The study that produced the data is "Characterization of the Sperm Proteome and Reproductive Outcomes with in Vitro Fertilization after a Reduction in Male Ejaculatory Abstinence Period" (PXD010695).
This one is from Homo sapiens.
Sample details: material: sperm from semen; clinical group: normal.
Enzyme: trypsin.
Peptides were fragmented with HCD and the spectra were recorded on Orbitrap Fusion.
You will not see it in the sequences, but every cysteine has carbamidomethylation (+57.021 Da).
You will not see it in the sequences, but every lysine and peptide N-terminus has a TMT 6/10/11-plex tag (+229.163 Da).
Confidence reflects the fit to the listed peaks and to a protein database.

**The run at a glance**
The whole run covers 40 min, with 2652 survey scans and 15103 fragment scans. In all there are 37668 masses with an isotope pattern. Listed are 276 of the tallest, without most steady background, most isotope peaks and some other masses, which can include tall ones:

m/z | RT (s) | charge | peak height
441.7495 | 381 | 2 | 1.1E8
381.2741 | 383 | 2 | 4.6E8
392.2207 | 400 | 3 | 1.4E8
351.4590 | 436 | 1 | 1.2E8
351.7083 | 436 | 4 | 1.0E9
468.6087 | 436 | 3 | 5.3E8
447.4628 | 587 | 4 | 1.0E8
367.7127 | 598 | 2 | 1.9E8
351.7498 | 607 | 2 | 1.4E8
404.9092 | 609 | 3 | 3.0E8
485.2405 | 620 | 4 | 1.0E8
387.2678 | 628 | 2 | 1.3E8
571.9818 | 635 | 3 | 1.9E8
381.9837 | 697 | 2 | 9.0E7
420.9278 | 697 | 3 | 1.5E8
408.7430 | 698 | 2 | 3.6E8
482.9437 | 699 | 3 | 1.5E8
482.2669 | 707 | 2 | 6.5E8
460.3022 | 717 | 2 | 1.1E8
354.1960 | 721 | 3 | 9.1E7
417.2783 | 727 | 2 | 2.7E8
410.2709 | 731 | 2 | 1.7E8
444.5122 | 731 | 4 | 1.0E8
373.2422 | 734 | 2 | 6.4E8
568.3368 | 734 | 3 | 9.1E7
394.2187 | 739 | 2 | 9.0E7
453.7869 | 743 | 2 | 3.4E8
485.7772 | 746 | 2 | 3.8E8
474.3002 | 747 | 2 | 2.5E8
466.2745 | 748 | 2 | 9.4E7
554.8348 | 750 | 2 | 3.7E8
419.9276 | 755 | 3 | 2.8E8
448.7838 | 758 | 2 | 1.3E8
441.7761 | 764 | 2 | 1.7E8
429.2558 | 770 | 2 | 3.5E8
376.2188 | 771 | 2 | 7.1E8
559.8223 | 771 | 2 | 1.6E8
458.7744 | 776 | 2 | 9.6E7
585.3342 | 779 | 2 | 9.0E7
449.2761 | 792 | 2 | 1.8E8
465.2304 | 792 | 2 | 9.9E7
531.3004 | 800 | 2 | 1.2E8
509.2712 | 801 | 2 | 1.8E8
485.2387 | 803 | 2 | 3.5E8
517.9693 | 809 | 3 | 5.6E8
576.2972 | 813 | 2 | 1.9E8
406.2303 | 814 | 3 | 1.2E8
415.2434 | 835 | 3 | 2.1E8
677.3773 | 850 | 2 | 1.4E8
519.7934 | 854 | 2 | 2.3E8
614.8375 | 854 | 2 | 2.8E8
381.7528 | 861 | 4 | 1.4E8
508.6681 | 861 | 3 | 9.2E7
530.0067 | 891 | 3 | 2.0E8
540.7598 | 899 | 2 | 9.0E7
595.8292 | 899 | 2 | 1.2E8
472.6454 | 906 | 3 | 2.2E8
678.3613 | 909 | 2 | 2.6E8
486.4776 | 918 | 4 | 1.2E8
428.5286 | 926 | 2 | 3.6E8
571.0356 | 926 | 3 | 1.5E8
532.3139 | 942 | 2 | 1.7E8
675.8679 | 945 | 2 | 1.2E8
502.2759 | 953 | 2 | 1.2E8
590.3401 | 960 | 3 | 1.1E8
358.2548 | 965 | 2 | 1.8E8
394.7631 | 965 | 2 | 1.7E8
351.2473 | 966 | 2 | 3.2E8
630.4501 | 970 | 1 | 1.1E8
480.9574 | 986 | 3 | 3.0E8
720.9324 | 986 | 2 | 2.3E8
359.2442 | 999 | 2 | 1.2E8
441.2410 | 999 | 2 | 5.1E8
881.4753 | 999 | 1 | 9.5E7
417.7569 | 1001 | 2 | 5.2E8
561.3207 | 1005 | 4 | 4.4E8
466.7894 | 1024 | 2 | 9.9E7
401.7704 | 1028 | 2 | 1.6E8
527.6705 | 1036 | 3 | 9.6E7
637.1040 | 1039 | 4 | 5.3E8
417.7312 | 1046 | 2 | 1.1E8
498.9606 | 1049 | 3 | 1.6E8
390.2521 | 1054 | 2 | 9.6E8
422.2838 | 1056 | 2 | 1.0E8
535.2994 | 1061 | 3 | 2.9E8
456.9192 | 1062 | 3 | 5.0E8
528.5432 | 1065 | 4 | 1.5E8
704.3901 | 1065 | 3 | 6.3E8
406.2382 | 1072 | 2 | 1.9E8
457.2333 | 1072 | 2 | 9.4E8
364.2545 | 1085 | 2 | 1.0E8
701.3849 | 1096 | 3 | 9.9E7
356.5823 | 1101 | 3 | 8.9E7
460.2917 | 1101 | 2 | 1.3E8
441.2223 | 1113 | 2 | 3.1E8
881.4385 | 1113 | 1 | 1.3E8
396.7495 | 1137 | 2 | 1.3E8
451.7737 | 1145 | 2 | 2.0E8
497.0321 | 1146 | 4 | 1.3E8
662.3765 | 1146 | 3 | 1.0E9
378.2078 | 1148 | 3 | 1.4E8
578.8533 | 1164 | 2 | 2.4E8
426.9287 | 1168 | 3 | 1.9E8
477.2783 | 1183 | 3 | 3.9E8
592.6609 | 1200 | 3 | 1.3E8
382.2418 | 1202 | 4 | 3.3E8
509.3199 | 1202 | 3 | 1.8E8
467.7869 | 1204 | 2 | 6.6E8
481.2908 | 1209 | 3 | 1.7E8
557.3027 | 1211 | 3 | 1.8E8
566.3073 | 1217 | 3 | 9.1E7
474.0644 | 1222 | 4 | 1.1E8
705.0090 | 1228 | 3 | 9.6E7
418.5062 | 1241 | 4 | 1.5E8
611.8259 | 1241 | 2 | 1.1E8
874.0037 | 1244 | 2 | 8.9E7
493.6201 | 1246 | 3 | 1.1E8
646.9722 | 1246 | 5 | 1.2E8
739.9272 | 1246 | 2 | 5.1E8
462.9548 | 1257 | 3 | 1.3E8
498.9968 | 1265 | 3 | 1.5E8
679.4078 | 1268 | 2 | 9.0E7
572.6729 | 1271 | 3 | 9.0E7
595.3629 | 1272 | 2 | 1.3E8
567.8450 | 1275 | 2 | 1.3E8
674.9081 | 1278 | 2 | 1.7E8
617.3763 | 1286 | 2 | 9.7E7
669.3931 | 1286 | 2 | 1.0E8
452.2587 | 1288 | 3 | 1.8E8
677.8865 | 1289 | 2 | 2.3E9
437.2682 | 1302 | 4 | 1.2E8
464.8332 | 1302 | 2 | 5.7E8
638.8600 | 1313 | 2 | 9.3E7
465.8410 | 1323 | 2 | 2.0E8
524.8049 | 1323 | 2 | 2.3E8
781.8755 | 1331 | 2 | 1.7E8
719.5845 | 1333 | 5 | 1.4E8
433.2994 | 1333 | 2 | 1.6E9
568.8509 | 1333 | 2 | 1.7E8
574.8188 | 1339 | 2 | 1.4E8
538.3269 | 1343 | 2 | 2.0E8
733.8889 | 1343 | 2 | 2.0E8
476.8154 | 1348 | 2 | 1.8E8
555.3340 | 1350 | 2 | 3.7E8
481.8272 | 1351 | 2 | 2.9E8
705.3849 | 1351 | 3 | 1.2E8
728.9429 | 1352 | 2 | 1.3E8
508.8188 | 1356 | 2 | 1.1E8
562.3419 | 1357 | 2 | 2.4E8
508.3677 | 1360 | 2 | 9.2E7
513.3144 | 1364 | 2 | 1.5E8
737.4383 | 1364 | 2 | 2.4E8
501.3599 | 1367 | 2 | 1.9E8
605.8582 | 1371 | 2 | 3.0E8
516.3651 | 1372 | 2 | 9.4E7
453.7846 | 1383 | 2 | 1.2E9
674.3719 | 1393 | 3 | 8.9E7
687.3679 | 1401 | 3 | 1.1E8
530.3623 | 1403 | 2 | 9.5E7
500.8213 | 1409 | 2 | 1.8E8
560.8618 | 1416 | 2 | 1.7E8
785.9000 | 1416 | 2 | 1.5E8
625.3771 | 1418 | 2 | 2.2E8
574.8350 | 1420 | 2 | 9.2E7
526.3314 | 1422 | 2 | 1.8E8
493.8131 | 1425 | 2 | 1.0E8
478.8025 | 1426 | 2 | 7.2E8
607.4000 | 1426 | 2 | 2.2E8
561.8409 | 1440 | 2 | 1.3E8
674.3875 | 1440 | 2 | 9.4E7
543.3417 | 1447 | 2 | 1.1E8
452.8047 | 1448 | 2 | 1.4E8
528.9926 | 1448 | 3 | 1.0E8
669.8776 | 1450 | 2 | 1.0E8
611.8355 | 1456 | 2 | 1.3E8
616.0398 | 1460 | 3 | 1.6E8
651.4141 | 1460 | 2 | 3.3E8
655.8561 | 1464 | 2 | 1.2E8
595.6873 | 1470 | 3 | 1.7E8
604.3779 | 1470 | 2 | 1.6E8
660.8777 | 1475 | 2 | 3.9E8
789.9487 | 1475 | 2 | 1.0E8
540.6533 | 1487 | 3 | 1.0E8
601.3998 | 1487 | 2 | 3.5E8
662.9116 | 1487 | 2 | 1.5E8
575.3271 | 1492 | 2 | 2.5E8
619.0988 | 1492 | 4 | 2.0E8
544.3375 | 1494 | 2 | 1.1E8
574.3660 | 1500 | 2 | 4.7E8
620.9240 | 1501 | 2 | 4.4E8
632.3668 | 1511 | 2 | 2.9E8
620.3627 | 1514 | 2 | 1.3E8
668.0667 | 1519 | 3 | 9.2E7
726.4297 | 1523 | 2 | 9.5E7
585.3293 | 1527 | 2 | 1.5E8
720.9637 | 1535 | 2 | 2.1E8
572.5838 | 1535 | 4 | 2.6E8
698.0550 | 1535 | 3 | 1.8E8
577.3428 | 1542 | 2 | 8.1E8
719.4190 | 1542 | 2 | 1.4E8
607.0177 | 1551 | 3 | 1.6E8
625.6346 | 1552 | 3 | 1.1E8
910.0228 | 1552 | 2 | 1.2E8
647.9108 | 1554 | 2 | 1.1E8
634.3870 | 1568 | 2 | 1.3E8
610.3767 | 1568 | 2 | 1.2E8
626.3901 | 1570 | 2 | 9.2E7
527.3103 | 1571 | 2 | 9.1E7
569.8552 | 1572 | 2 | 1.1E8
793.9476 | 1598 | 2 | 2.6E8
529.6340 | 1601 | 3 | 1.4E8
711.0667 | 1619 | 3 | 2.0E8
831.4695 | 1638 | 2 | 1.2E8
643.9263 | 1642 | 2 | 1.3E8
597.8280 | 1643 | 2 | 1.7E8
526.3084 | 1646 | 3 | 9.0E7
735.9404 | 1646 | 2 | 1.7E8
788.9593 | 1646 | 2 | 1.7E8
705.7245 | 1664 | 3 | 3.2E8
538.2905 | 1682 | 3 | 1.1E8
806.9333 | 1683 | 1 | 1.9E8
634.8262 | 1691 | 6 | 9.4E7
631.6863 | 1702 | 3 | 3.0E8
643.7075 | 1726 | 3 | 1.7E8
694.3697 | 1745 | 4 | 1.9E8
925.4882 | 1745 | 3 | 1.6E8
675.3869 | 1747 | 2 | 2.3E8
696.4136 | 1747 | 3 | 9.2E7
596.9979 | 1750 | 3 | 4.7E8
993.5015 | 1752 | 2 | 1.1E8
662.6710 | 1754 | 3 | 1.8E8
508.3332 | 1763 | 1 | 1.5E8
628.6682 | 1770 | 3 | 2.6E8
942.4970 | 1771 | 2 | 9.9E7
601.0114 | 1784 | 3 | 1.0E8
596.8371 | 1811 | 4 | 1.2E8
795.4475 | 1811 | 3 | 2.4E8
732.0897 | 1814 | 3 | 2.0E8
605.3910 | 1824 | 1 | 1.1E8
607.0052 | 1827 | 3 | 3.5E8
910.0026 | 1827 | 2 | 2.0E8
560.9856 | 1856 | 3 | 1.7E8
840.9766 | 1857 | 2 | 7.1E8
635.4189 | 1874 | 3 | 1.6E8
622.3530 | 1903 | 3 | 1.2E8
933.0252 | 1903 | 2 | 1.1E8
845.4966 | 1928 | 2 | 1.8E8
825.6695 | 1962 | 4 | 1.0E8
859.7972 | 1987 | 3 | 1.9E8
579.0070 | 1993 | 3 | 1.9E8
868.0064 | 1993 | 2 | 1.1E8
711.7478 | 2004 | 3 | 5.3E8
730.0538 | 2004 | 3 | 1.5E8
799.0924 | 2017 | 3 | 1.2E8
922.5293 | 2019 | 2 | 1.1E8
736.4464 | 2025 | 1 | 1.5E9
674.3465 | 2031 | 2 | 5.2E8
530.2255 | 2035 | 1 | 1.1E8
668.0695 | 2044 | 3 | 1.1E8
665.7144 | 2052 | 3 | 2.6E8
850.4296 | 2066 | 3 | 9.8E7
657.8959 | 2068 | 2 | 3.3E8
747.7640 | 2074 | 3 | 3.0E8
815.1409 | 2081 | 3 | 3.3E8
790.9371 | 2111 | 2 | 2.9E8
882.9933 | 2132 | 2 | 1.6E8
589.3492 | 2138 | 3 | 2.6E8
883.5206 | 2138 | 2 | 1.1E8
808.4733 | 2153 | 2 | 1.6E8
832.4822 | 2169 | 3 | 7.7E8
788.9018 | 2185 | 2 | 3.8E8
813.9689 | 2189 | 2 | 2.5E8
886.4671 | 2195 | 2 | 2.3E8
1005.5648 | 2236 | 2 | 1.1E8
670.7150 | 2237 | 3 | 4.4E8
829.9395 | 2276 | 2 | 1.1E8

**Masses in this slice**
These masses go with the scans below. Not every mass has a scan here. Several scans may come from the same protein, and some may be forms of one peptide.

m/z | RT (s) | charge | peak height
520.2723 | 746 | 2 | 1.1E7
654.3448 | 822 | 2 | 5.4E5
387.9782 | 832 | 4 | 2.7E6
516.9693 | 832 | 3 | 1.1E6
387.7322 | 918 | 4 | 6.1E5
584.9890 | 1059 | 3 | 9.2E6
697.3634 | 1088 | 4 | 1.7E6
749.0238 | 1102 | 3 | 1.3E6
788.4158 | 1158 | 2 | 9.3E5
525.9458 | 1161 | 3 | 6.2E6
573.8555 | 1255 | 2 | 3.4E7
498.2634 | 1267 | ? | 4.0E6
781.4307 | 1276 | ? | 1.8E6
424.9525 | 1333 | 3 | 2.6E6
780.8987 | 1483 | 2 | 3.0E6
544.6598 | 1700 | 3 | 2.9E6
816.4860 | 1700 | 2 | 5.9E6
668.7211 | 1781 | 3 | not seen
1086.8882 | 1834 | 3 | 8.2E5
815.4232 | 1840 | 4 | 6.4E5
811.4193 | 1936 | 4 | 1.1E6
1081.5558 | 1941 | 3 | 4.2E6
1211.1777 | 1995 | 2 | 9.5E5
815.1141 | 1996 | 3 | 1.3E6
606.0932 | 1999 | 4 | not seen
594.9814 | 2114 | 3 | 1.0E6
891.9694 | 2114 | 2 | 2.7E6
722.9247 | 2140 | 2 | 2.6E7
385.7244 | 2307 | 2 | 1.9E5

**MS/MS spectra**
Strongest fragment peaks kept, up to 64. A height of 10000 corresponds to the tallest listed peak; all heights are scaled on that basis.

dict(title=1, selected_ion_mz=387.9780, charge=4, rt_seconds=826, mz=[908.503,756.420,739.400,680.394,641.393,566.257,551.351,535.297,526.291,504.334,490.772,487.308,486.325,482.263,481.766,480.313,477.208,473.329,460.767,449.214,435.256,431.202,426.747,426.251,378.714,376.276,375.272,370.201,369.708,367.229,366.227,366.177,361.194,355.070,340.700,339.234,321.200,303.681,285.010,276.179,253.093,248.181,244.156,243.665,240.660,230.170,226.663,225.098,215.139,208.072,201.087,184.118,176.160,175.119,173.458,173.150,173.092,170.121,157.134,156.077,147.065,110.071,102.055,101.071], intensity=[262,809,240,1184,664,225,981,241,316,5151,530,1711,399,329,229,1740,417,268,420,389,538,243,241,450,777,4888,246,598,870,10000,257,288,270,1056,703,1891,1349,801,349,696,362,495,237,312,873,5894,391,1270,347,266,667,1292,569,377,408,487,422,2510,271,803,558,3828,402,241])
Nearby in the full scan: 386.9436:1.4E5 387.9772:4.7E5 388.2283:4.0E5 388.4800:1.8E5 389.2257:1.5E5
Proposed sequence: HLAELN[Deamidated]HQK
Estimated confidence: almost certain
Other possibilities: none close
Ion assignments: 376.276 -> y1, 504.334 -> y2, 641.393 -> y3, 321.200 -> y3 2+, 756.420 -> y4, 378.714 -> y4 2+, 435.256 -> y5 2+, 535.297 -> y7 2+, 367.229 -> b1, 184.118 -> b1 2+, 480.313 -> b2, 240.660 -> b2 2+, 551.351 -> b3, 276.179 -> b3 2+, 680.394 -> b4, 340.700 -> b4 2+, 908.503 -> b6, 486.325 -> y2-H2O, 487.308 -> y2-NH3, 244.156 -> y2-NH3 2+, 739.400 -> y4-NH3, 370.201 -> y4-NH3 2+, 490.772 -> y6-H2O 2+, 526.291 -> y7-H2O 2+, 339.234 -> a1, 173.092 -> int AE-CO, 201.087 -> int AE, 225.098 -> int N[Deamidated]H-CO, 253.093 -> int N[Deamidated]H, 366.177 -> int LN[Deamidated]H, 101.071 -> imm(Q), 102.055 -> imm(E), 110.071 -> imm(H), 230.170 -> intact tag

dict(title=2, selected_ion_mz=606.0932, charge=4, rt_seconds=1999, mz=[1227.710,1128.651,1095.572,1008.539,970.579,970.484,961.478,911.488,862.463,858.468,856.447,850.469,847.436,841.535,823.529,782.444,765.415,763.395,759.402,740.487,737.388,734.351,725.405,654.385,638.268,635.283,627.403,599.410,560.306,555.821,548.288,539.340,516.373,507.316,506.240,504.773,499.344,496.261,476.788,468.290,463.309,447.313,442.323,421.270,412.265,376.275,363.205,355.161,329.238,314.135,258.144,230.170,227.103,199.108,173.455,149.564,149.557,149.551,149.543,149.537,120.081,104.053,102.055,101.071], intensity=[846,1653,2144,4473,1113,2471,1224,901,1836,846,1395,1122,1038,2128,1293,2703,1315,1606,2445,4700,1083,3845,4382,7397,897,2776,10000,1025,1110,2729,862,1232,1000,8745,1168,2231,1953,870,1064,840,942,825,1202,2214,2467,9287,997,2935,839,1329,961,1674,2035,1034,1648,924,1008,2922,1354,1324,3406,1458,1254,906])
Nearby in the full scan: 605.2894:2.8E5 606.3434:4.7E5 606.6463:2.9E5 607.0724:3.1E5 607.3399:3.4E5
Proposed sequence: VLGQLTETGVVSPEQFMK
Estimated confidence: almost certain
Other possibilities: none close
Ion assignments: 376.275 -> y1, 507.316 -> y2, 654.385 -> y3, 782.444 -> y4, 911.488 -> y5, 1008.539 -> y6, 504.773 -> y6 2+, 1095.572 -> y7, 548.288 -> y7 2+, 329.238 -> b1, 442.323 -> b2, 499.344 -> b3, 627.403 -> b4, 740.487 -> b5, 841.535 -> b6, 970.579 -> b7, 1128.651 -> b9, 1227.710 -> b10, 765.415 -> y4-NH3, 496.261 -> y6-NH3 2+, 823.529 -> b6-H2O, 599.410 -> a4, 199.108 -> int PE-CO, 227.103 -> int PE, 258.144 -> int TGV, 314.135 -> int SPE, 355.161 -> int PEQ, 101.071 -> imm(Q), 102.055 -> imm(E), 104.053 -> imm(M), 120.081 -> imm(F), 230.170 -> intact tag
Likely also present: AMGAAQVVVTDLSATR, charge 3, m/z 607.01; its peaks: 560.306 -> b4, 759.402 -> b6, 763.395 -> y7, 858.468 -> b7, 862.463 -> y8

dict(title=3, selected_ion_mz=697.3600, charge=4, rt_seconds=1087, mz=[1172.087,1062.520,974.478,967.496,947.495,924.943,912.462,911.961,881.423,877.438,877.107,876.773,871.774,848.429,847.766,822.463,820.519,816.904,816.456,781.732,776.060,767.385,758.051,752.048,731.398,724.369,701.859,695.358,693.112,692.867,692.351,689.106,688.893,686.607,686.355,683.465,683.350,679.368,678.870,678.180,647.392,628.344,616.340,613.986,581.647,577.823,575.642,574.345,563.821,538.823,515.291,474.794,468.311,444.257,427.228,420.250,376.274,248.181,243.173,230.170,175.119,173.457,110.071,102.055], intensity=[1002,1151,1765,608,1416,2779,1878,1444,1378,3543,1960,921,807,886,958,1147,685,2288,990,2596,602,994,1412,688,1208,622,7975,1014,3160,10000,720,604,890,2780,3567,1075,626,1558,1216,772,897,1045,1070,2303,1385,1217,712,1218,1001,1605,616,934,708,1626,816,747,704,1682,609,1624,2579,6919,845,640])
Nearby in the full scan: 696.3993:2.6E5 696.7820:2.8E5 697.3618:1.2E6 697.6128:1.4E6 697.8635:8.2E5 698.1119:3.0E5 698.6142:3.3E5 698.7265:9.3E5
Proposed sequence: VRPQEVSETEPSRDMLSTAPTAR
Estimated confidence: highly likely
Other possibilities: none close
Ion assignments: 175.119 -> y1, 444.257 -> y4, 515.291 -> y5, 616.340 -> y6, 816.456 -> y8, 947.495 -> y9, 1062.520 -> y10, 701.859 -> y13 2+, 816.904 -> y15 2+, 881.423 -> y16 2+, 924.943 -> y17 2+, 974.478 -> y18 2+, 243.173 -> b2 2+, 420.250 -> b5 2+, 577.823 -> b8 2+, 628.344 -> b9 2+, 692.867 -> b10 2+, 575.642 -> b13 3+, 613.986 -> b14 3+, 695.358 -> b16 3+, 724.369 -> b17 3+, 758.051 -> b18 3+, 1172.087 -> b19 2+, 781.732 -> b19 3+, 847.766 -> b21 3+, 427.228 -> y4-NH3, 468.311 -> b2-NH3, 822.463 -> b5-NH3, 911.961 -> b14-NH3 2+, 693.112 -> precursor-NH3 4+, 102.055 -> imm(E), 230.170 -> intact tag, 912.462 -> b14-NH3 2+ 13C

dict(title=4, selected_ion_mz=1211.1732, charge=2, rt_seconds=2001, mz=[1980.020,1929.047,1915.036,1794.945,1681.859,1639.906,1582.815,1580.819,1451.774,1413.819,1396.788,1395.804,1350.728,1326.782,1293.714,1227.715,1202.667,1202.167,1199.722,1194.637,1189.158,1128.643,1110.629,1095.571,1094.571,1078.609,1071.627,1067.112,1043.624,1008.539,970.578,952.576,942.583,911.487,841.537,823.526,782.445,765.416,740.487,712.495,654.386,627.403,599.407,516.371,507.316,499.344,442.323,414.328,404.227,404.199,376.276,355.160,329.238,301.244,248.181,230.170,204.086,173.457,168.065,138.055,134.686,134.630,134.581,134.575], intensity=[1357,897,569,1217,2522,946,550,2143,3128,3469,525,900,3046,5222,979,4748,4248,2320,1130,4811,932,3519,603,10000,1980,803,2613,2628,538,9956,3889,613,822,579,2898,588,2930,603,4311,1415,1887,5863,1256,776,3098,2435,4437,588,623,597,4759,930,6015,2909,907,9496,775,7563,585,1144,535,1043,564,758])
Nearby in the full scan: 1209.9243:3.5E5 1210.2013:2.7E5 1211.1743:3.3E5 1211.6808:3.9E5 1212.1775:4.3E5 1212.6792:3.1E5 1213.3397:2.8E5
Same neutral mass as scan 2, at another charge and at about the same time. The peaks in common include scan 2's b10, y1, y2, y3, y4, y5, y6 and y7.
Proposed sequence: VLGQLTETGVVSPEQFMK
Estimated confidence: almost certain
Other possibilities: none close
Ion assignments: 376.276 -> y1, 507.316 -> y2, 654.386 -> y3, 782.445 -> y4, 911.487 -> y5, 1008.539 -> y6, 1095.571 -> y7, 1194.637 -> y8, 1293.714 -> y9, 1350.728 -> y10, 1451.774 -> y11, 1580.819 -> y12, 1681.859 -> y13, 1794.945 -> y14, 1980.020 -> y16, 329.238 -> b1, 442.323 -> b2, 499.344 -> b3, 627.403 -> b4, 740.487 -> b5, 841.537 -> b6, 970.578 -> b7, 1071.627 -> b8, 1128.643 -> b9, 1227.715 -> b10, 1326.782 -> b11, 1413.819 -> b12, 1639.906 -> b14, 1915.036 -> b16, 765.416 -> y4-NH3, 823.526 -> b6-H2O, 1110.629 -> b9-H2O, 1395.804 -> b12-H2O, 1396.788 -> b12-NH3, 301.244 -> a1, 414.328 -> a2, 599.407 -> a4, 712.495 -> a5, 942.583 -> a7, 1043.624 -> a8, 1199.722 -> a10, 1202.167 -> precursor-H2O 2+, 1202.667 -> precursor-NH3 2+, 355.160 -> int PEQ, 230.170 -> intact tag

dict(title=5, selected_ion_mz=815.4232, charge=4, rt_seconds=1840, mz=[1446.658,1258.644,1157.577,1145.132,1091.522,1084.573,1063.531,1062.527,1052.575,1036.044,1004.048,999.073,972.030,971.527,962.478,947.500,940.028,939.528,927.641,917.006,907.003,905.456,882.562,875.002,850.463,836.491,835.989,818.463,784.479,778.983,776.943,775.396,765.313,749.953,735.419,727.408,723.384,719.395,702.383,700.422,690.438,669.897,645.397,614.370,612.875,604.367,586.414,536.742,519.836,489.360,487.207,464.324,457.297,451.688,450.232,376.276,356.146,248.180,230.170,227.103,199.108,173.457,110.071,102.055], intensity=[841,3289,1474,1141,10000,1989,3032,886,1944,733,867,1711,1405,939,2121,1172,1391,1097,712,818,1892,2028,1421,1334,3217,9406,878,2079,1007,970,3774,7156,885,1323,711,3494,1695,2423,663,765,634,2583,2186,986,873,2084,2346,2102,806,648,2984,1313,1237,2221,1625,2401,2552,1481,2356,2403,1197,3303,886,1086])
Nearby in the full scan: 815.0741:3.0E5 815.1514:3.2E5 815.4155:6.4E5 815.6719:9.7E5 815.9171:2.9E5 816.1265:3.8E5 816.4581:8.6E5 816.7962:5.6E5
Proposed sequence: LNFN[Deamidated]GEGEPEELM[Oxidation]VDNWRPAQPLK
Estimated confidence: almost certain
Other possibilities: none close
Ion assignments: 376.276 -> y1, 489.360 -> y2, 586.414 -> y3, 882.562 -> y6, 519.836 -> y7 2+, 612.875 -> y8 2+, 669.897 -> y9 2+, 727.408 -> y10 2+, 776.943 -> y11 2+, 850.463 -> y12 2+, 907.003 -> y13 2+, 971.527 -> y14 2+, 1036.044 -> y15 2+, 1084.573 -> y16 2+, 723.384 -> y16 3+, 457.297 -> b2, 604.367 -> b3, 719.395 -> b4, 905.456 -> b6, 962.478 -> b7, 1091.522 -> b8, 1446.658 -> b11, 818.463 -> y12-CH4SO 2+, 875.002 -> y13-CH4SO 2+, 939.528 -> y14-CH4SO 2+, 1004.048 -> y15-CH4SO 2+, 1052.575 -> y16-CH4SO 2+, 1063.531 -> a8, 356.146 -> int EPE, 102.055 -> imm(E), 230.170 -> intact tag, 940.028 -> y14-CH4SO 2+ 13C, 972.030 -> y14 2+ 13C

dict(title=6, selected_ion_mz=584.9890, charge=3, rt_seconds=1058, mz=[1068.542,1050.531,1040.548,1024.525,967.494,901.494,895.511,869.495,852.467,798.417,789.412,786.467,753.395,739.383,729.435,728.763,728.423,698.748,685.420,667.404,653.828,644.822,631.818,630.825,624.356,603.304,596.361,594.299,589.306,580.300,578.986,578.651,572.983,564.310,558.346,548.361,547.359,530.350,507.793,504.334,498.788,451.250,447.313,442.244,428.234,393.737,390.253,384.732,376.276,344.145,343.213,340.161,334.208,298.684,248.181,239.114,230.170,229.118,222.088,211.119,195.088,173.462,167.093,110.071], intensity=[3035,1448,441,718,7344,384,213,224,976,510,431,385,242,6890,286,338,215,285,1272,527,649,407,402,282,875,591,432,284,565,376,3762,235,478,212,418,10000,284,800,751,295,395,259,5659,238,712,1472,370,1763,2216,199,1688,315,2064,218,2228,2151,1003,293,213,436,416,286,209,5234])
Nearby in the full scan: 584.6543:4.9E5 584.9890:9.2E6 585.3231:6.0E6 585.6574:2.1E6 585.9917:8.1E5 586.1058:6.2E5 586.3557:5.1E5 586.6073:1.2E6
Proposed sequence: Q[Ammonia-loss]SPVDIDTHTAK
Estimated confidence: more likely than not
Other possibilities: none close
Ion assignments: 376.276 -> y1, 447.313 -> y2, 548.361 -> y3, 685.420 -> y4, 343.213 -> y4 2+, 786.467 -> y5, 393.737 -> y5 2+, 901.494 -> y6, 451.250 -> y6 2+, 507.793 -> y7 2+, 428.234 -> b2, 624.356 -> b4, 739.383 -> b5, 852.467 -> b6, 967.494 -> b7, 1068.542 -> b8, 603.304 -> b9 2+, 653.828 -> b10 2+, 530.350 -> y3-H2O, 667.404 -> y4-H2O, 334.208 -> y4-H2O 2+, 384.732 -> y5-H2O 2+, 442.244 -> y6-H2O 2+, 498.788 -> y7-H2O 2+, 1050.531 -> b8-H2O, 594.299 -> b9-H2O 2+, 644.822 -> b10-H2O 2+, 596.361 -> a4, 1040.548 -> a8, 578.986 -> precursor-H2O 3+, 211.119 -> int TH-CO, 229.118 -> int DI, 239.114 -> int TH, 340.161 -> int THT, 344.145 -> int DID, 110.071 -> imm(H), 230.170 -> intact tag

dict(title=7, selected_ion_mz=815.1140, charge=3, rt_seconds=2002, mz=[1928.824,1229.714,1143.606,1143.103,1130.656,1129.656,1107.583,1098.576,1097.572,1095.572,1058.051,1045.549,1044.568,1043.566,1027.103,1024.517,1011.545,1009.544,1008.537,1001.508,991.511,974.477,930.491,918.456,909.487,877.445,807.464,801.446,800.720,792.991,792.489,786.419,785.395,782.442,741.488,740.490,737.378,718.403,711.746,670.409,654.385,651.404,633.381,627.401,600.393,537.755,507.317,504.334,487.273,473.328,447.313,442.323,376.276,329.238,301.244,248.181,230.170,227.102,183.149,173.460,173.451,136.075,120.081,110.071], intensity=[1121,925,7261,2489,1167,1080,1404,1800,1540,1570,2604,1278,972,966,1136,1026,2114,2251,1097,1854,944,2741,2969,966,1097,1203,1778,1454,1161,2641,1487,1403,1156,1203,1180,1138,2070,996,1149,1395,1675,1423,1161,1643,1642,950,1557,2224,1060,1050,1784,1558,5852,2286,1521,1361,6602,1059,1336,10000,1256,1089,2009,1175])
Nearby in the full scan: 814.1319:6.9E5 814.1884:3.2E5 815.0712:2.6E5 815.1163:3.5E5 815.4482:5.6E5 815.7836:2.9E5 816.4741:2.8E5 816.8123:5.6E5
Proposed sequence: no reliable match

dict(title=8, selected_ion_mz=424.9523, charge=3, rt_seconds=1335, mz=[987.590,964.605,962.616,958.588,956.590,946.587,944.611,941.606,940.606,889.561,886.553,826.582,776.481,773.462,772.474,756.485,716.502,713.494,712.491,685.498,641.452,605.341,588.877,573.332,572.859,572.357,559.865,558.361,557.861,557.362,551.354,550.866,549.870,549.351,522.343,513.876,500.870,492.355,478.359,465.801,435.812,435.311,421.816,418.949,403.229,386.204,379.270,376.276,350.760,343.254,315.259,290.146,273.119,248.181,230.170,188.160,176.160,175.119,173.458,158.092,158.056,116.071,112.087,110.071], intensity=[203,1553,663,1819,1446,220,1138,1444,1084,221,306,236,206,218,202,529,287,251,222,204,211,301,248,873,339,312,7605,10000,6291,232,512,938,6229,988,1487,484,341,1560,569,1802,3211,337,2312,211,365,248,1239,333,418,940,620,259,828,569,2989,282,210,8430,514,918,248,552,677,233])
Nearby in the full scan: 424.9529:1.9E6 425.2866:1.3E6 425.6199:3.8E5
Proposed sequence: IKGLLDR
Estimated confidence: almost certain
Other possibilities: none close
Ion assignments: 175.119 -> y1, 290.146 -> y2, 403.229 -> y3, 573.332 -> y5, 465.801 -> y6 2+, 343.254 -> b1, 350.760 -> b2 2+, 379.270 -> b3 2+, 435.812 -> b4 2+, 492.355 -> b5 2+, 549.870 -> b6 2+, 158.092 -> y1-NH3, 273.119 -> y2-NH3, 386.204 -> y3-NH3, 315.259 -> a1, 418.949 -> precursor-H2O 3+, 641.452 -> int KGLL, 112.087 -> imm(R-NH3), 230.170 -> intact tag

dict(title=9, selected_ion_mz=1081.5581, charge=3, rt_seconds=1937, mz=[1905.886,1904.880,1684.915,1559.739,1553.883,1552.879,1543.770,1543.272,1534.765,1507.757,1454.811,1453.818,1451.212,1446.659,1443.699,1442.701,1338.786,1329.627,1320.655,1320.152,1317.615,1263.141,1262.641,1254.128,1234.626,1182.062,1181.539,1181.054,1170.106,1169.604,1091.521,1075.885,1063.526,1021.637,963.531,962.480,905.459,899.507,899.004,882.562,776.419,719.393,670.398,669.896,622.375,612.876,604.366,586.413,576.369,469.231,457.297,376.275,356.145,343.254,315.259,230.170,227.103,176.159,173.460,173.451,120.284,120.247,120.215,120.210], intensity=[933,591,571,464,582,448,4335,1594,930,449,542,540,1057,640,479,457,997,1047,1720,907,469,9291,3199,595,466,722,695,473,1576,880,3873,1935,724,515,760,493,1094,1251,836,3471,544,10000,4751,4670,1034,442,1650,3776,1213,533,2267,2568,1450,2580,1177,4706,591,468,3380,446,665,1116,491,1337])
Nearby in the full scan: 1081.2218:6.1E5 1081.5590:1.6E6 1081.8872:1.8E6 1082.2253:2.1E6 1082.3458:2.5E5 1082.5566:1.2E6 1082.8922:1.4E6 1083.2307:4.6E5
Against scan 5, the neutral mass is about 16.01 Da lighter. Shared peaks include that scan's b7, b8, b11, y1, y3, y6, y8 2+ and y9 2+. Shifted by that mass, divided by the ion's charge: that scan's y13 2+ to 899.004, y14 2+ to 963.531.
Proposed sequence: LNFN[Deamidated]GEGEPEELMVDNWRPAQPLK
Estimated confidence: almost certain
Other possibilities: none close
Ion assignments: 376.275 -> y1, 586.413 -> y3, 882.562 -> y6, 612.876 -> y8 2+, 1338.786 -> y9, 669.896 -> y9 2+, 1453.818 -> y10, 1552.879 -> y11, 899.004 -> y13 2+, 963.531 -> y14 2+, 1169.604 -> y18 2+, 1262.641 -> y20 2+, 1320.152 -> y21 2+, 343.254 -> b1, 457.297 -> b2, 604.366 -> b3, 719.393 -> b4, 776.419 -> b5, 905.459 -> b6, 962.480 -> b7, 1091.521 -> b8, 1317.615 -> b10, 1446.659 -> b11, 1559.739 -> b12, 1904.880 -> b15, 1181.054 -> b18 2+, 1021.637 -> y7-NH3, 1254.128 -> y20-NH3 2+, 315.259 -> a1, 576.369 -> a3, 1063.526 -> a8, 1075.885 -> precursor-NH3 3+, 227.103 -> int EP, 356.145 -> int EPE, 469.231 -> int PEEL, 230.170 -> intact tag, 670.398 -> y9 2+ 13C, 899.507 -> y13 2+ 13C, 1170.106 -> y18 2+ 13C, 1263.141 -> y20 2+ 13C, 1320.655 -> y21 2+ 13C, 1454.811 -> y10 13C, 1553.883 -> y11 13C, 1905.886 -> b15 13C

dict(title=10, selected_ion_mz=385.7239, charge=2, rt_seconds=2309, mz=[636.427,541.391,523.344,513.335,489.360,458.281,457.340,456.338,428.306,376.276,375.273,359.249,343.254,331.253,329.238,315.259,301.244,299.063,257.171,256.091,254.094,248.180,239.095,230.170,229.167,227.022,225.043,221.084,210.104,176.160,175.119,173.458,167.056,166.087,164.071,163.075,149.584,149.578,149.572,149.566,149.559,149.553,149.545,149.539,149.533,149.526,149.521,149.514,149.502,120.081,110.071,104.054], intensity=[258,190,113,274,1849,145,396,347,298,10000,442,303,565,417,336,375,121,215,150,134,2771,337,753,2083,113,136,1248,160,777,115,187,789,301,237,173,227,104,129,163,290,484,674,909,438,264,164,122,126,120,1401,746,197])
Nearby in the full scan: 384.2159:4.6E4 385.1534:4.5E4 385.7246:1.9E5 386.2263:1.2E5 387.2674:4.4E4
Proposed sequence: no peptide assigned

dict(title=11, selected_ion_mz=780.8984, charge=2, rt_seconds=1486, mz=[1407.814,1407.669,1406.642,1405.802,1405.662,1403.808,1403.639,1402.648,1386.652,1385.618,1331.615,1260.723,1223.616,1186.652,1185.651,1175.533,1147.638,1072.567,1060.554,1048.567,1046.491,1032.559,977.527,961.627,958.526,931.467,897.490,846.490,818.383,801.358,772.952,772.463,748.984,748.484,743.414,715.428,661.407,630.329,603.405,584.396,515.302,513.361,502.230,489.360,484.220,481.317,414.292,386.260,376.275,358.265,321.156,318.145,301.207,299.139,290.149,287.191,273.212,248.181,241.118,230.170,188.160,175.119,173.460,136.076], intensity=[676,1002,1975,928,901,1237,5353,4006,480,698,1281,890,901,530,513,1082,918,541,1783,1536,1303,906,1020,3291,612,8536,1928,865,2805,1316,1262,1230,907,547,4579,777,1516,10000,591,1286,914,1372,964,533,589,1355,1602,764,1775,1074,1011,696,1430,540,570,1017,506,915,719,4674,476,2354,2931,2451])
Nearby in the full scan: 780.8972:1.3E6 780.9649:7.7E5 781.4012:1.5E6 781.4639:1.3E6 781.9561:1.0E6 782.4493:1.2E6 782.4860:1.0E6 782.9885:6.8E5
Proposed sequence: GVEDIPGYYYR
Estimated confidence: almost certain
Other possibilities: none close
Ion assignments: 175.119 -> y1, 818.383 -> y6, 931.467 -> y7, 1046.491 -> y8, 1175.533 -> y9, 287.191 -> b1, 386.260 -> b2, 515.302 -> b3, 630.329 -> b4, 743.414 -> b5, 897.490 -> b7, 1060.554 -> b8, 1223.616 -> b9, 321.156 -> y2-NH3, 484.220 -> y3-NH3, 801.358 -> y6-NH3, 358.265 -> a2, 1032.559 -> a8, 318.145 -> int PGY, 136.076 -> imm(Y), 230.170 -> intact tag

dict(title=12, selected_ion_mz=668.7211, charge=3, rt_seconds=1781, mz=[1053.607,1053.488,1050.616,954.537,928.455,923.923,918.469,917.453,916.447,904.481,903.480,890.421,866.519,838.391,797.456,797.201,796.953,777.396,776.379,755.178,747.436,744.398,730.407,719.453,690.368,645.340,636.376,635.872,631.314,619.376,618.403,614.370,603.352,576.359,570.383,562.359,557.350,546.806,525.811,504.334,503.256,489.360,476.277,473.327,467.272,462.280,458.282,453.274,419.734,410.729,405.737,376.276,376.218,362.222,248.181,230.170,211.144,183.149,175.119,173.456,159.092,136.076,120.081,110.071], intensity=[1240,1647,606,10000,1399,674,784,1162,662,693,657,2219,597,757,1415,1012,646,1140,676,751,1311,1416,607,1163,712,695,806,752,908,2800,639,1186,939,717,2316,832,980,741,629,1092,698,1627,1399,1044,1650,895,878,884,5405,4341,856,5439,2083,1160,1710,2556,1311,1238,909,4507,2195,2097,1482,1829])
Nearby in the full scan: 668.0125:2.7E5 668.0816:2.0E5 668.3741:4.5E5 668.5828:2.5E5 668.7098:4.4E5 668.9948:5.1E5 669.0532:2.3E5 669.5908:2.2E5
Proposed sequence: VIDGHSLVPLLQGAEAR
Estimated confidence: almost certain
Other possibilities: none close
Ion assignments: 175.119 -> y1, 503.256 -> y5, 631.314 -> y6, 744.398 -> y7, 954.537 -> y9, 1053.607 -> y10, 557.350 -> b3, 614.370 -> b4, 376.218 -> b5 2+, 419.734 -> b6 2+, 476.277 -> b7 2+, 1050.616 -> b8, 525.811 -> b8 2+, 410.729 -> b6-H2O 2+, 467.272 -> b7-H2O 2+, 110.071 -> imm(H), 230.170 -> intact tag

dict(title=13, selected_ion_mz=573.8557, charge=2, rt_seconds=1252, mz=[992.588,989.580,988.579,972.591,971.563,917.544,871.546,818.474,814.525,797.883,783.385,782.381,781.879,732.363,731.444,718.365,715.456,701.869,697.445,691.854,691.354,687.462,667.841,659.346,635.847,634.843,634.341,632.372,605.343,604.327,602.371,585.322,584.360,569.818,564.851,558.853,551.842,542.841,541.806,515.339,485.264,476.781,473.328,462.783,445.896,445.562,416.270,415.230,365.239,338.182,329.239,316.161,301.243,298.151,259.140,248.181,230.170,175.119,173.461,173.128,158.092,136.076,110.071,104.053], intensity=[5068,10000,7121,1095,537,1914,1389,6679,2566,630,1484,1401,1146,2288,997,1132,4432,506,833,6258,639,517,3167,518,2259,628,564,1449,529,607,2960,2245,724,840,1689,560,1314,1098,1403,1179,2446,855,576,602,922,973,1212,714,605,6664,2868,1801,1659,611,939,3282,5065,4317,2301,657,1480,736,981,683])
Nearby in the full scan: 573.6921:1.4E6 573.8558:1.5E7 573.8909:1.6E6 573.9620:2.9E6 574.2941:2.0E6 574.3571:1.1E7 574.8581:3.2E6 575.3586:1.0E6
Proposed sequence: VSVSIVGTR
Estimated confidence: almost certain
Other possibilities: none close
Ion assignments: 175.119 -> y1, 632.372 -> y6, 731.444 -> y7, 818.474 -> y8, 329.239 -> b1, 416.270 -> b2, 515.339 -> b3, 602.371 -> b4, 715.456 -> b5, 814.525 -> b6, 871.546 -> b7, 972.591 -> b8, 158.092 -> y1-NH3, 259.140 -> y2-NH3, 316.161 -> y3-NH3, 415.230 -> y4-NH3, 584.360 -> b4-H2O, 697.445 -> b5-H2O, 301.243 -> a1, 687.462 -> a5, 564.851 -> precursor-H2O 2+, 230.170 -> intact tag

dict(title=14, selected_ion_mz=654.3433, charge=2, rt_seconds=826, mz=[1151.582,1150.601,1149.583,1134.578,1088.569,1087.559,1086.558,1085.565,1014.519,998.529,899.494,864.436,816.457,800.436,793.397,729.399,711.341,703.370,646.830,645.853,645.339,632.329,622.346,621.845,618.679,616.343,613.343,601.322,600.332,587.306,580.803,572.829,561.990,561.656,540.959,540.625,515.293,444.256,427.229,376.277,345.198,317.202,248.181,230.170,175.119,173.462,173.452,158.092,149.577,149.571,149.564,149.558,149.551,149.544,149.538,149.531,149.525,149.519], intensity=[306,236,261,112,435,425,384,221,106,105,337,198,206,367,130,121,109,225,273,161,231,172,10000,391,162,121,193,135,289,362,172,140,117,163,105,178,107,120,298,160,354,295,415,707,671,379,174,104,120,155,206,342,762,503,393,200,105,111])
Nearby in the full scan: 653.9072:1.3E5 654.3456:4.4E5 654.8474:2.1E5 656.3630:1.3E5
Against scan 3, the neutral mass is about 1478.74 Da lighter. The peaks in common include scan 3's y1, y4, y5, y6 and y8.
Proposed sequence: DM[Oxidation]LSTAPTAR
Estimated confidence: highly likely
Other possibilities: none close
Ion assignments: 175.119 -> y1, 444.256 -> y4, 515.293 -> y5, 616.343 -> y6, 703.370 -> y7, 816.457 -> y8, 345.198 -> b1, 793.397 -> b5, 864.436 -> b6, 158.092 -> y1-NH3, 427.229 -> y4-NH3, 899.494 -> y9-CH4SO, 587.306 -> b3-H2O, 729.399 -> b5-CH4SO, 800.436 -> b6-CH4SO, 998.529 -> b8-CH4SO, 317.202 -> a1, 622.346 -> precursor-CH4SO 2+, 645.339 -> precursor-H2O 2+, 230.170 -> intact tag

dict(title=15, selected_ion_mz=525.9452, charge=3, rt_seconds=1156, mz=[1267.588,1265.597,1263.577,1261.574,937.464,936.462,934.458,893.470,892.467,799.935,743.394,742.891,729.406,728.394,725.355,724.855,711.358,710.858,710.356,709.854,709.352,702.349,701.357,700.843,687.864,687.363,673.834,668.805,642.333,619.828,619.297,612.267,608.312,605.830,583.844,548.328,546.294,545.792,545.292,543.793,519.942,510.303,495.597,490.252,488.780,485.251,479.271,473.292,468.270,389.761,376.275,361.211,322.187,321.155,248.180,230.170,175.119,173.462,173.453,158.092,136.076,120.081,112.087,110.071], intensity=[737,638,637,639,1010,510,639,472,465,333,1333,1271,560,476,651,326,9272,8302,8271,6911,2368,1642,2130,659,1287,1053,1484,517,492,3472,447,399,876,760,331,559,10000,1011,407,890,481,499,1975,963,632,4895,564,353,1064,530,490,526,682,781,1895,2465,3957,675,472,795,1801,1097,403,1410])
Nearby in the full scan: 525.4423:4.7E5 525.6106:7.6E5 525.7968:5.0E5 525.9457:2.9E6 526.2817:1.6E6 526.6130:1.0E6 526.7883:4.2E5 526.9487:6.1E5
Proposed sequence: MEEKDFYR
Estimated confidence: almost certain
Other possibilities: none close
Ion assignments: 175.119 -> y1, 485.251 -> y3, 479.271 -> y5 2+, 543.793 -> y6 2+, 608.312 -> y7 2+, 361.211 -> b1, 490.252 -> b2, 619.297 -> b3, 488.780 -> b4 2+, 546.294 -> b5 2+, 619.828 -> b6 2+, 701.357 -> b7 2+, 158.092 -> y1-NH3, 321.155 -> y2-NH3, 519.942 -> precursor-H2O 3+, 112.087 -> imm(R-NH3), 120.081 -> imm(F), 136.076 -> imm(Y), 230.170 -> intact tag

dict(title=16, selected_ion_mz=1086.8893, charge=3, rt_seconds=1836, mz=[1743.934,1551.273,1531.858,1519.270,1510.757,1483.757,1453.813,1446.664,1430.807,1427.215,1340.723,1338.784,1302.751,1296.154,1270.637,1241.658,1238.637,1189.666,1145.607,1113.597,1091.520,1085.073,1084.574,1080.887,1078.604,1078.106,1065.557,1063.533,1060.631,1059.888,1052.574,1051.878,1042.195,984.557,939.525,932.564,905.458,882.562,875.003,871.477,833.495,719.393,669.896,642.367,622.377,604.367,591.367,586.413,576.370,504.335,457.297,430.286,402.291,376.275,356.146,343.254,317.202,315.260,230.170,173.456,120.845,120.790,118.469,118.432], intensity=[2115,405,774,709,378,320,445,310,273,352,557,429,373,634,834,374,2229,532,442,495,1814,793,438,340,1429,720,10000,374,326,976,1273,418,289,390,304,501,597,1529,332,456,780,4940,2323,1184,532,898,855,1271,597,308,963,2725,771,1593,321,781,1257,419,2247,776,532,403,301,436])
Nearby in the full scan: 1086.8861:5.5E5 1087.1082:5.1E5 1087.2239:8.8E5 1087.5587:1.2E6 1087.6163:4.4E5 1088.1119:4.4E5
The same neutral mass as scan 5, at another charge and at about the same time. Shared peaks include that scan's b6, b8, b11, y1, y3, y6, y9 2+ and y16 2+.
Proposed sequence: LNFN[Deamidated]GEGEPEELM[Oxidation]VDNWRPAQPLK
Estimated confidence: almost certain
Other possibilities: none close
Ion assignments: 376.275 -> y1, 586.413 -> y3, 882.562 -> y6, 1338.784 -> y9, 669.896 -> y9 2+, 1453.813 -> y10, 1084.574 -> y16 2+, 1270.637 -> y20 2+, 343.254 -> b1, 457.297 -> b2, 604.367 -> b3, 719.393 -> b4, 905.458 -> b6, 1091.520 -> b8, 1446.664 -> b11, 1052.574 -> y16-CH4SO 2+, 1238.637 -> y20-CH4SO 2+, 315.260 -> a1, 576.370 -> a3, 1063.533 -> a8, 1065.557 -> precursor-CH4SO 3+, 1080.887 -> precursor-H2O 3+, 356.146 -> int EPE, 230.170 -> intact tag, 1085.073 -> y16 2+ 13C

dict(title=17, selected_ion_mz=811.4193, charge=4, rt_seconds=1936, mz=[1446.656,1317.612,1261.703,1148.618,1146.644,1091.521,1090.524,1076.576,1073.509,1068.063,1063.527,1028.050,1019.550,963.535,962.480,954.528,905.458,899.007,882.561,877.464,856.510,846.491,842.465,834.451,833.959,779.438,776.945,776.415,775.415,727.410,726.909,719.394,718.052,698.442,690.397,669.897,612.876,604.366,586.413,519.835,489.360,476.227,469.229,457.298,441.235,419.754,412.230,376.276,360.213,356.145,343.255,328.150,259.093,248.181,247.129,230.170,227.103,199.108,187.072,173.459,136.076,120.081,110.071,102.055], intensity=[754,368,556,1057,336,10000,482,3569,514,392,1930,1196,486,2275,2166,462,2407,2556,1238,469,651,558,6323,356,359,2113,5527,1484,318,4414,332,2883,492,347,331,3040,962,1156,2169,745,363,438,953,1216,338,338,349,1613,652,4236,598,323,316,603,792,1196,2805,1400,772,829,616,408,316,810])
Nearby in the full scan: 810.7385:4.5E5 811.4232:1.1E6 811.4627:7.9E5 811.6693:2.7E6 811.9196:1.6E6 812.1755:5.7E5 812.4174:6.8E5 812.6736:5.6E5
The same neutral mass as scan 9, at another charge and at about the same time. Shared peaks include that scan's b11, y1, y3, y6, y8 2+, y9 2+, y13 2+ and y14 2+.
Proposed sequence: LNFN[Deamidated]GEGEPEELMVDNWRPAQPLK
Estimated confidence: almost certain
Other possibilities: none close
Ion assignments: 376.276 -> y1, 489.360 -> y2, 586.413 -> y3, 882.561 -> y6, 519.835 -> y7 2+, 612.876 -> y8 2+, 669.897 -> y9 2+, 727.410 -> y10 2+, 776.945 -> y11 2+, 842.465 -> y12 2+, 899.007 -> y13 2+, 963.535 -> y14 2+, 1028.050 -> y15 2+, 1076.576 -> y16 2+, 718.052 -> y16 3+, 343.255 -> b1, 457.298 -> b2, 604.366 -> b3, 719.394 -> b4, 776.415 -> b5, 905.458 -> b6, 962.480 -> b7, 1091.521 -> b8, 1317.612 -> b10, 1446.656 -> b11, 833.959 -> y12-NH3 2+, 954.528 -> y14-H2O 2+, 1068.063 -> y16-NH3 2+, 1073.509 -> b8-H2O, 877.464 -> a6, 1063.527 -> a8, 187.072 -> int GE, 199.108 -> int EP-CO, 227.103 -> int EP, 259.093 -> int EE, 356.145 -> int EPE, 469.229 -> int PEEL, 102.055 -> imm(E), 120.081 -> imm(F), 230.170 -> intact tag

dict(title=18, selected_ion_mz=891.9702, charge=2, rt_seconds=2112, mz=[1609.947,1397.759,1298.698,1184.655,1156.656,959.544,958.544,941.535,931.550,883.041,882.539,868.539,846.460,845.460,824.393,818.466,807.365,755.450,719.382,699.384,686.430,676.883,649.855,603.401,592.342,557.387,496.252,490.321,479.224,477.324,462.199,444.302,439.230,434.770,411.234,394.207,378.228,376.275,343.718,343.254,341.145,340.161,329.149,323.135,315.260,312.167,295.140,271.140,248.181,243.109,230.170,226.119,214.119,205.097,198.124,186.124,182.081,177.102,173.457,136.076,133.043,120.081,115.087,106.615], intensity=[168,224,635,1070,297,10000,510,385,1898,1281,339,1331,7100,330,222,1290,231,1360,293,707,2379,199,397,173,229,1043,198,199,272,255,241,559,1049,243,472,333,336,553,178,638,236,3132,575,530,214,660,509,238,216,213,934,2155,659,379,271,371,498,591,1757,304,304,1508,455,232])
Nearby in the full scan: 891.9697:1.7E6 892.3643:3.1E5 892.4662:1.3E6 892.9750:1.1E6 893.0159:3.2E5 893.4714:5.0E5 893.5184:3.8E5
Proposed sequence: ITLECLPQNVGFY
Estimated confidence: almost certain
Other possibilities: none close
Ion assignments: 182.081 -> y1, 329.149 -> y2, 824.393 -> y7, 343.254 -> b1, 444.302 -> b2, 557.387 -> b3, 686.430 -> b4, 846.460 -> b5, 959.544 -> b6, 1184.655 -> b8, 1298.698 -> b9, 1397.759 -> b10, 807.365 -> y7-NH3, 941.535 -> b6-H2O, 315.260 -> a1, 818.466 -> a5, 931.550 -> a6, 1156.656 -> a8, 177.102 -> int GF-CO, 186.124 -> int NV-CO, 198.124 -> int PQ-CO, 205.097 -> int GF, 214.119 -> int NV, 226.119 -> int PQ, 243.109 -> int QN, 271.140 -> int NVG, 340.161 -> int PQN, 439.230 -> int PQNV, 496.252 -> int PQNVG, 120.081 -> imm(F), 133.043 -> imm(C(cam)), 136.076 -> imm(Y), 230.170 -> intact tag

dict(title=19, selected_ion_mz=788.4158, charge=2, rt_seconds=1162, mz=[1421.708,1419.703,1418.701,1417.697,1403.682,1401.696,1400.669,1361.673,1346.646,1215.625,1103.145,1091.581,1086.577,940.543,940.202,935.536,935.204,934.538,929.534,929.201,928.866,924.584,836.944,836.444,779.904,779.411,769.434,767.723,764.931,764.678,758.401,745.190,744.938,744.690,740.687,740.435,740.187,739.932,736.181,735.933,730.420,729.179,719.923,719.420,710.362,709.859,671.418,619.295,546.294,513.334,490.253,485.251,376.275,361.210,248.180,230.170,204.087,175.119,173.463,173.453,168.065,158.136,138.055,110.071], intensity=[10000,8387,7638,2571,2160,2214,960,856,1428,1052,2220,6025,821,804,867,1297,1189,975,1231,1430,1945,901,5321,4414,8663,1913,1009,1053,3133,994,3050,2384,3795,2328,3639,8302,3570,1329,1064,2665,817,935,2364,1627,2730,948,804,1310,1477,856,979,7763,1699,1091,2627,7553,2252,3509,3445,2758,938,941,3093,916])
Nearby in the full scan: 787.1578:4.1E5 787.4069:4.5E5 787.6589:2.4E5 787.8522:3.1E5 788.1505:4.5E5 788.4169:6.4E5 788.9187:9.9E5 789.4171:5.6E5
The same neutral mass as scan 15, in a different charge state and at about the same time. The peaks in common include that scan's b1, b2, b3, b5 2+, y1 and y3.
Proposed sequence: MEEKDFYR
Estimated confidence: almost certain
Other possibilities: none close
Ion assignments: 175.119 -> y1, 485.251 -> y3, 1086.577 -> y6, 1215.625 -> y7, 361.210 -> b1, 490.253 -> b2, 619.295 -> b3, 1091.581 -> b5, 546.294 -> b5 2+, 779.411 -> precursor-H2O 2+, 779.904 -> precursor-NH3 2+, 230.170 -> intact tag

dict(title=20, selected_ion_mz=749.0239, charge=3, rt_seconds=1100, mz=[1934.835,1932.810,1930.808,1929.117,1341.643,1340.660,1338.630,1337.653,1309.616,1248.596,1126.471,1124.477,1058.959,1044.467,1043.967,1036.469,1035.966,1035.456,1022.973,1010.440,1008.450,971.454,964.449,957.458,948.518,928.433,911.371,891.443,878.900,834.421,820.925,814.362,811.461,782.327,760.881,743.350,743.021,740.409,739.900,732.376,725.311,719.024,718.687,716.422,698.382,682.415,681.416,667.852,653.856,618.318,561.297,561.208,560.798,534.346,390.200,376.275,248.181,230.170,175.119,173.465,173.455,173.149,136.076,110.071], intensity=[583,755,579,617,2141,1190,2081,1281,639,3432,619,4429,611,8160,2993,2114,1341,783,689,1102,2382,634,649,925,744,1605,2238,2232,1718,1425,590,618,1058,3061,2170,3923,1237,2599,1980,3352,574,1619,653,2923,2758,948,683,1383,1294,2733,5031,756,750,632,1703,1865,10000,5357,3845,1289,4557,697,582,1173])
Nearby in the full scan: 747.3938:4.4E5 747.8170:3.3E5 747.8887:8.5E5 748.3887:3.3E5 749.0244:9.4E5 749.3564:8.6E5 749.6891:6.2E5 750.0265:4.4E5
Proposed sequence: CVCKDNVEGFNCER
Estimated confidence: almost certain
Other possibilities: none close
Ion assignments: 175.119 -> y1, 725.311 -> y5, 782.327 -> y6, 911.371 -> y7, 1010.440 -> y8, 1124.477 -> y9, 878.900 -> y12 2+, 928.433 -> y13 2+, 390.200 -> b1, 561.297 -> b5 2+, 618.318 -> b6 2+, 667.852 -> b7 2+, 732.376 -> b8 2+, 760.881 -> b9 2+, 834.421 -> b10 2+, 891.443 -> b11 2+, 971.454 -> b12 2+, 1035.966 -> b13 2+, 561.208 -> y4-NH3, 743.021 -> precursor-H2O 3+, 743.350 -> precursor-NH3 3+, 230.170 -> intact tag, 1036.469 -> b13 2+ 13C

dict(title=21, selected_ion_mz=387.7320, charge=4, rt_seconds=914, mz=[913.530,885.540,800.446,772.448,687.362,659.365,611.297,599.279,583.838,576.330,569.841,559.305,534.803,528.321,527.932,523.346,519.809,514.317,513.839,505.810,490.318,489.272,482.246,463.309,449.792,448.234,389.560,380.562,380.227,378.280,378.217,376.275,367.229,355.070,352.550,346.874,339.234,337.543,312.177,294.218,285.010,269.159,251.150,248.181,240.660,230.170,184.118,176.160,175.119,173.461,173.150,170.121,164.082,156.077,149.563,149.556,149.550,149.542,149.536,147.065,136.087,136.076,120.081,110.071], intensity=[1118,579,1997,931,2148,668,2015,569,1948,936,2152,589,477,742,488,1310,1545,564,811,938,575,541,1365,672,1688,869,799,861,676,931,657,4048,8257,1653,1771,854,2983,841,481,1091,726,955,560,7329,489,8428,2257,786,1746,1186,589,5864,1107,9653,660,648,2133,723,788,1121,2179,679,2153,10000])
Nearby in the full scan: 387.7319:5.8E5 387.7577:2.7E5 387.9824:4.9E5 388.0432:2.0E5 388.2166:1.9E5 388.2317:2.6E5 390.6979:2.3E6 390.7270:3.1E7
Relative to scan 1, this peptide measures about 0.98 Da lighter. Recurring here: that scan's b1, b1 2+, b2 2+ and y1. Moved by the same mass, divided by the ion's charge: that scan's y7 2+ to 534.803.
Proposed sequence: HLAELNHQK
Estimated confidence: highly likely
Other possibilities: none close
Ion assignments: 376.275 -> y1, 534.803 -> y7 2+, 367.229 -> b1, 184.118 -> b1 2+, 240.660 -> b2 2+, 339.234 -> a1, 110.071 -> imm(H), 230.170 -> intact tag

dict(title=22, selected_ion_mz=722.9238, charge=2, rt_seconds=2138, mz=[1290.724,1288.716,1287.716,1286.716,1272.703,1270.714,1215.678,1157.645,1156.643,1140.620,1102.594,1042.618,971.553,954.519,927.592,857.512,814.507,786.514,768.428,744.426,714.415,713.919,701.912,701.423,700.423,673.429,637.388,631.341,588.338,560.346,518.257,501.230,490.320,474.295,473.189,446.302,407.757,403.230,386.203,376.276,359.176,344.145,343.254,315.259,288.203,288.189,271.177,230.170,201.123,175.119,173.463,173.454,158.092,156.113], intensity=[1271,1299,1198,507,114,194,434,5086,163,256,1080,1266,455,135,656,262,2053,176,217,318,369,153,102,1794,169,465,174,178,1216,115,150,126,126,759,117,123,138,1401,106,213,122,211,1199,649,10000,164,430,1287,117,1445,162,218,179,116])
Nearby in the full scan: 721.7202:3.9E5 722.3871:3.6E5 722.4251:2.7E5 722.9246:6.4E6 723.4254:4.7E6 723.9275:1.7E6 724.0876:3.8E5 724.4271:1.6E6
Proposed sequence: LMNLLIDDIR
Estimated confidence: almost certain
Other possibilities: none close
Ion assignments: 175.119 -> y1, 288.203 -> y2, 403.230 -> y3, 518.257 -> y4, 631.341 -> y5, 744.426 -> y6, 857.512 -> y7, 971.553 -> y8, 1102.594 -> y9, 343.254 -> b1, 474.295 -> b2, 588.338 -> b3, 701.423 -> b4, 814.507 -> b5, 927.592 -> b6, 1042.618 -> b7, 1157.645 -> b8, 158.092 -> y1-NH3, 271.177 -> y2-NH3, 386.203 -> y3-NH3, 501.230 -> y4-NH3, 954.519 -> y8-NH3, 1140.620 -> b8-NH3, 315.259 -> a1, 446.302 -> a2, 560.346 -> a3, 673.429 -> a4, 786.514 -> a5, 713.919 -> precursor-H2O 2+, 714.415 -> precursor-NH3 2+, 344.145 -> int IDD, 359.176 -> int MNL, 230.170 -> intact tag

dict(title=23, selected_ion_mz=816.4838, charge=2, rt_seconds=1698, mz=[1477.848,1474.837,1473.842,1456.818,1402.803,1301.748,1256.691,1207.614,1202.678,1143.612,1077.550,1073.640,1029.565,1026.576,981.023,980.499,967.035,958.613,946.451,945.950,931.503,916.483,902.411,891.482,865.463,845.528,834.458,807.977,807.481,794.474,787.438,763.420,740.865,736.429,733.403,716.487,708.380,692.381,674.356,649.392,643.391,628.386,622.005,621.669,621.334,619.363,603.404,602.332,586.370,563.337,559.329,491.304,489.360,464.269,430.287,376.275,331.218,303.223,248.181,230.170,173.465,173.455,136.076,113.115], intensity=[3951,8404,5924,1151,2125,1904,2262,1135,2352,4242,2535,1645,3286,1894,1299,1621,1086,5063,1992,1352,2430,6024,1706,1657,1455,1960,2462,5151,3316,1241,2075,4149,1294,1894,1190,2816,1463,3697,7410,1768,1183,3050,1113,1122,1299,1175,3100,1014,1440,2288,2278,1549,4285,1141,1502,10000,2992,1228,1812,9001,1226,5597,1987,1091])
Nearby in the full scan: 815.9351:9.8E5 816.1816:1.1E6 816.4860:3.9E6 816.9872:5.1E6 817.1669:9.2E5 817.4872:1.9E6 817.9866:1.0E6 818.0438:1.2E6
Proposed sequence: TVEDLELNIK
Estimated confidence: almost certain
Other possibilities: none close
Ion assignments: 376.275 -> y1, 489.360 -> y2, 603.404 -> y3, 716.487 -> y4, 845.528 -> y5, 958.613 -> y6, 1073.640 -> y7, 1202.678 -> y8, 1301.748 -> y9, 331.218 -> b1, 430.287 -> b2, 559.329 -> b3, 674.356 -> b4, 787.438 -> b5, 916.483 -> b6, 1029.565 -> b7, 1143.612 -> b8, 1256.691 -> b9, 303.223 -> a1, 807.481 -> precursor-H2O 2+, 807.977 -> precursor-NH3 2+, 230.170 -> intact tag

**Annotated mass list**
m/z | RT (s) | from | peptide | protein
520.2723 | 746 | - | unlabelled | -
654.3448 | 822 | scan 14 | DM[Oxidation]LSTAPTAR | CFAP57
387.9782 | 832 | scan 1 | HLAELN[Deamidated]HQK | PSAP
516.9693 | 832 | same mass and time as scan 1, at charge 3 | HLAELN[Deamidated]HQK | PSAP
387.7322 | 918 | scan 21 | HLAELNHQK | PSAP
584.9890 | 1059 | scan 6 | Q[Ammonia-loss]SPVDIDTHTAK (uncertain) | CA2, if the peptide is right
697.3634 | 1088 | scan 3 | VRPQEVSETEPSRDMLSTAPTAR | CFAP57
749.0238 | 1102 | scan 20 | CVCKDNVEGFNCER | LAMC1
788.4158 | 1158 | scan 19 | MEEKDFYR | CFAP57
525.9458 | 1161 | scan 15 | MEEKDFYR | CFAP57
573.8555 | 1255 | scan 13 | VSVSIVGTR | ALOX15B
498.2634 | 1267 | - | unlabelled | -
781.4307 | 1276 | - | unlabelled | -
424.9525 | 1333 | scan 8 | IKGLLDR | ALOX15B
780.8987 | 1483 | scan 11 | GVEDIPGYYYR | ALOX15B
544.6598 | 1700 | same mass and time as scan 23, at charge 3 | TVEDLELNIK | ALOX15B
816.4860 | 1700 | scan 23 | TVEDLELNIK | ALOX15B
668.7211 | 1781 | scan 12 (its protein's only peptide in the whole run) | VIDGHSLVPLLQGAEAR | ARSD (rests on one peptide)
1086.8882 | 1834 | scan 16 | LNFN[Deamidated]GEGEPEELM[Oxidation]VDNWRPAQPLK | CA2
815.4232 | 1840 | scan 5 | LNFN[Deamidated]GEGEPEELM[Oxidation]VDNWRPAQPLK | CA2
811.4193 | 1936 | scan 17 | LNFN[Deamidated]GEGEPEELMVDNWRPAQPLK | CA2
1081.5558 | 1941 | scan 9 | LNFN[Deamidated]GEGEPEELMVDNWRPAQPLK | CA2
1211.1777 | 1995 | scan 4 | VLGQLTETGVVSPEQFMK | GNPNAT1
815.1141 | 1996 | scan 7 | unlabelled | -
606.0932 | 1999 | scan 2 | VLGQLTETGVVSPEQFMK | GNPNAT1
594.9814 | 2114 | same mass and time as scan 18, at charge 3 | ITLECLPQNVGFY | GNPNAT1
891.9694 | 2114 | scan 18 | ITLECLPQNVGFY | GNPNAT1
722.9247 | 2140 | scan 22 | LMNLLIDDIR | CFAP57
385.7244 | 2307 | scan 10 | unlabelled | -

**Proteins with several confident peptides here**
- Scans 2, 4 and 18: 2 peptides of Glucosamine 6-phosphate N-acetyltransferase (GNPNAT1, Q96EK6). These scans cover residues 56-73 and 153-165 of its 184 residues.
- Scans 3, 14, 15, 19 and 22: 4 peptides of Cilia- and flagella-associated protein 57 (CFAP57, Q96MR6). These scans cover residues 310-317, 455-464 and 1171-1193 of its 1250 residues.
- Scans 8, 11, 13 and 23: 4 peptides of Polyunsaturated fatty acid lipoxygenase ALOX15B (ALOX15B, O15296). These scans cover residues 22-30, 166-175, 197-203 and 464-474 of its 676 residues.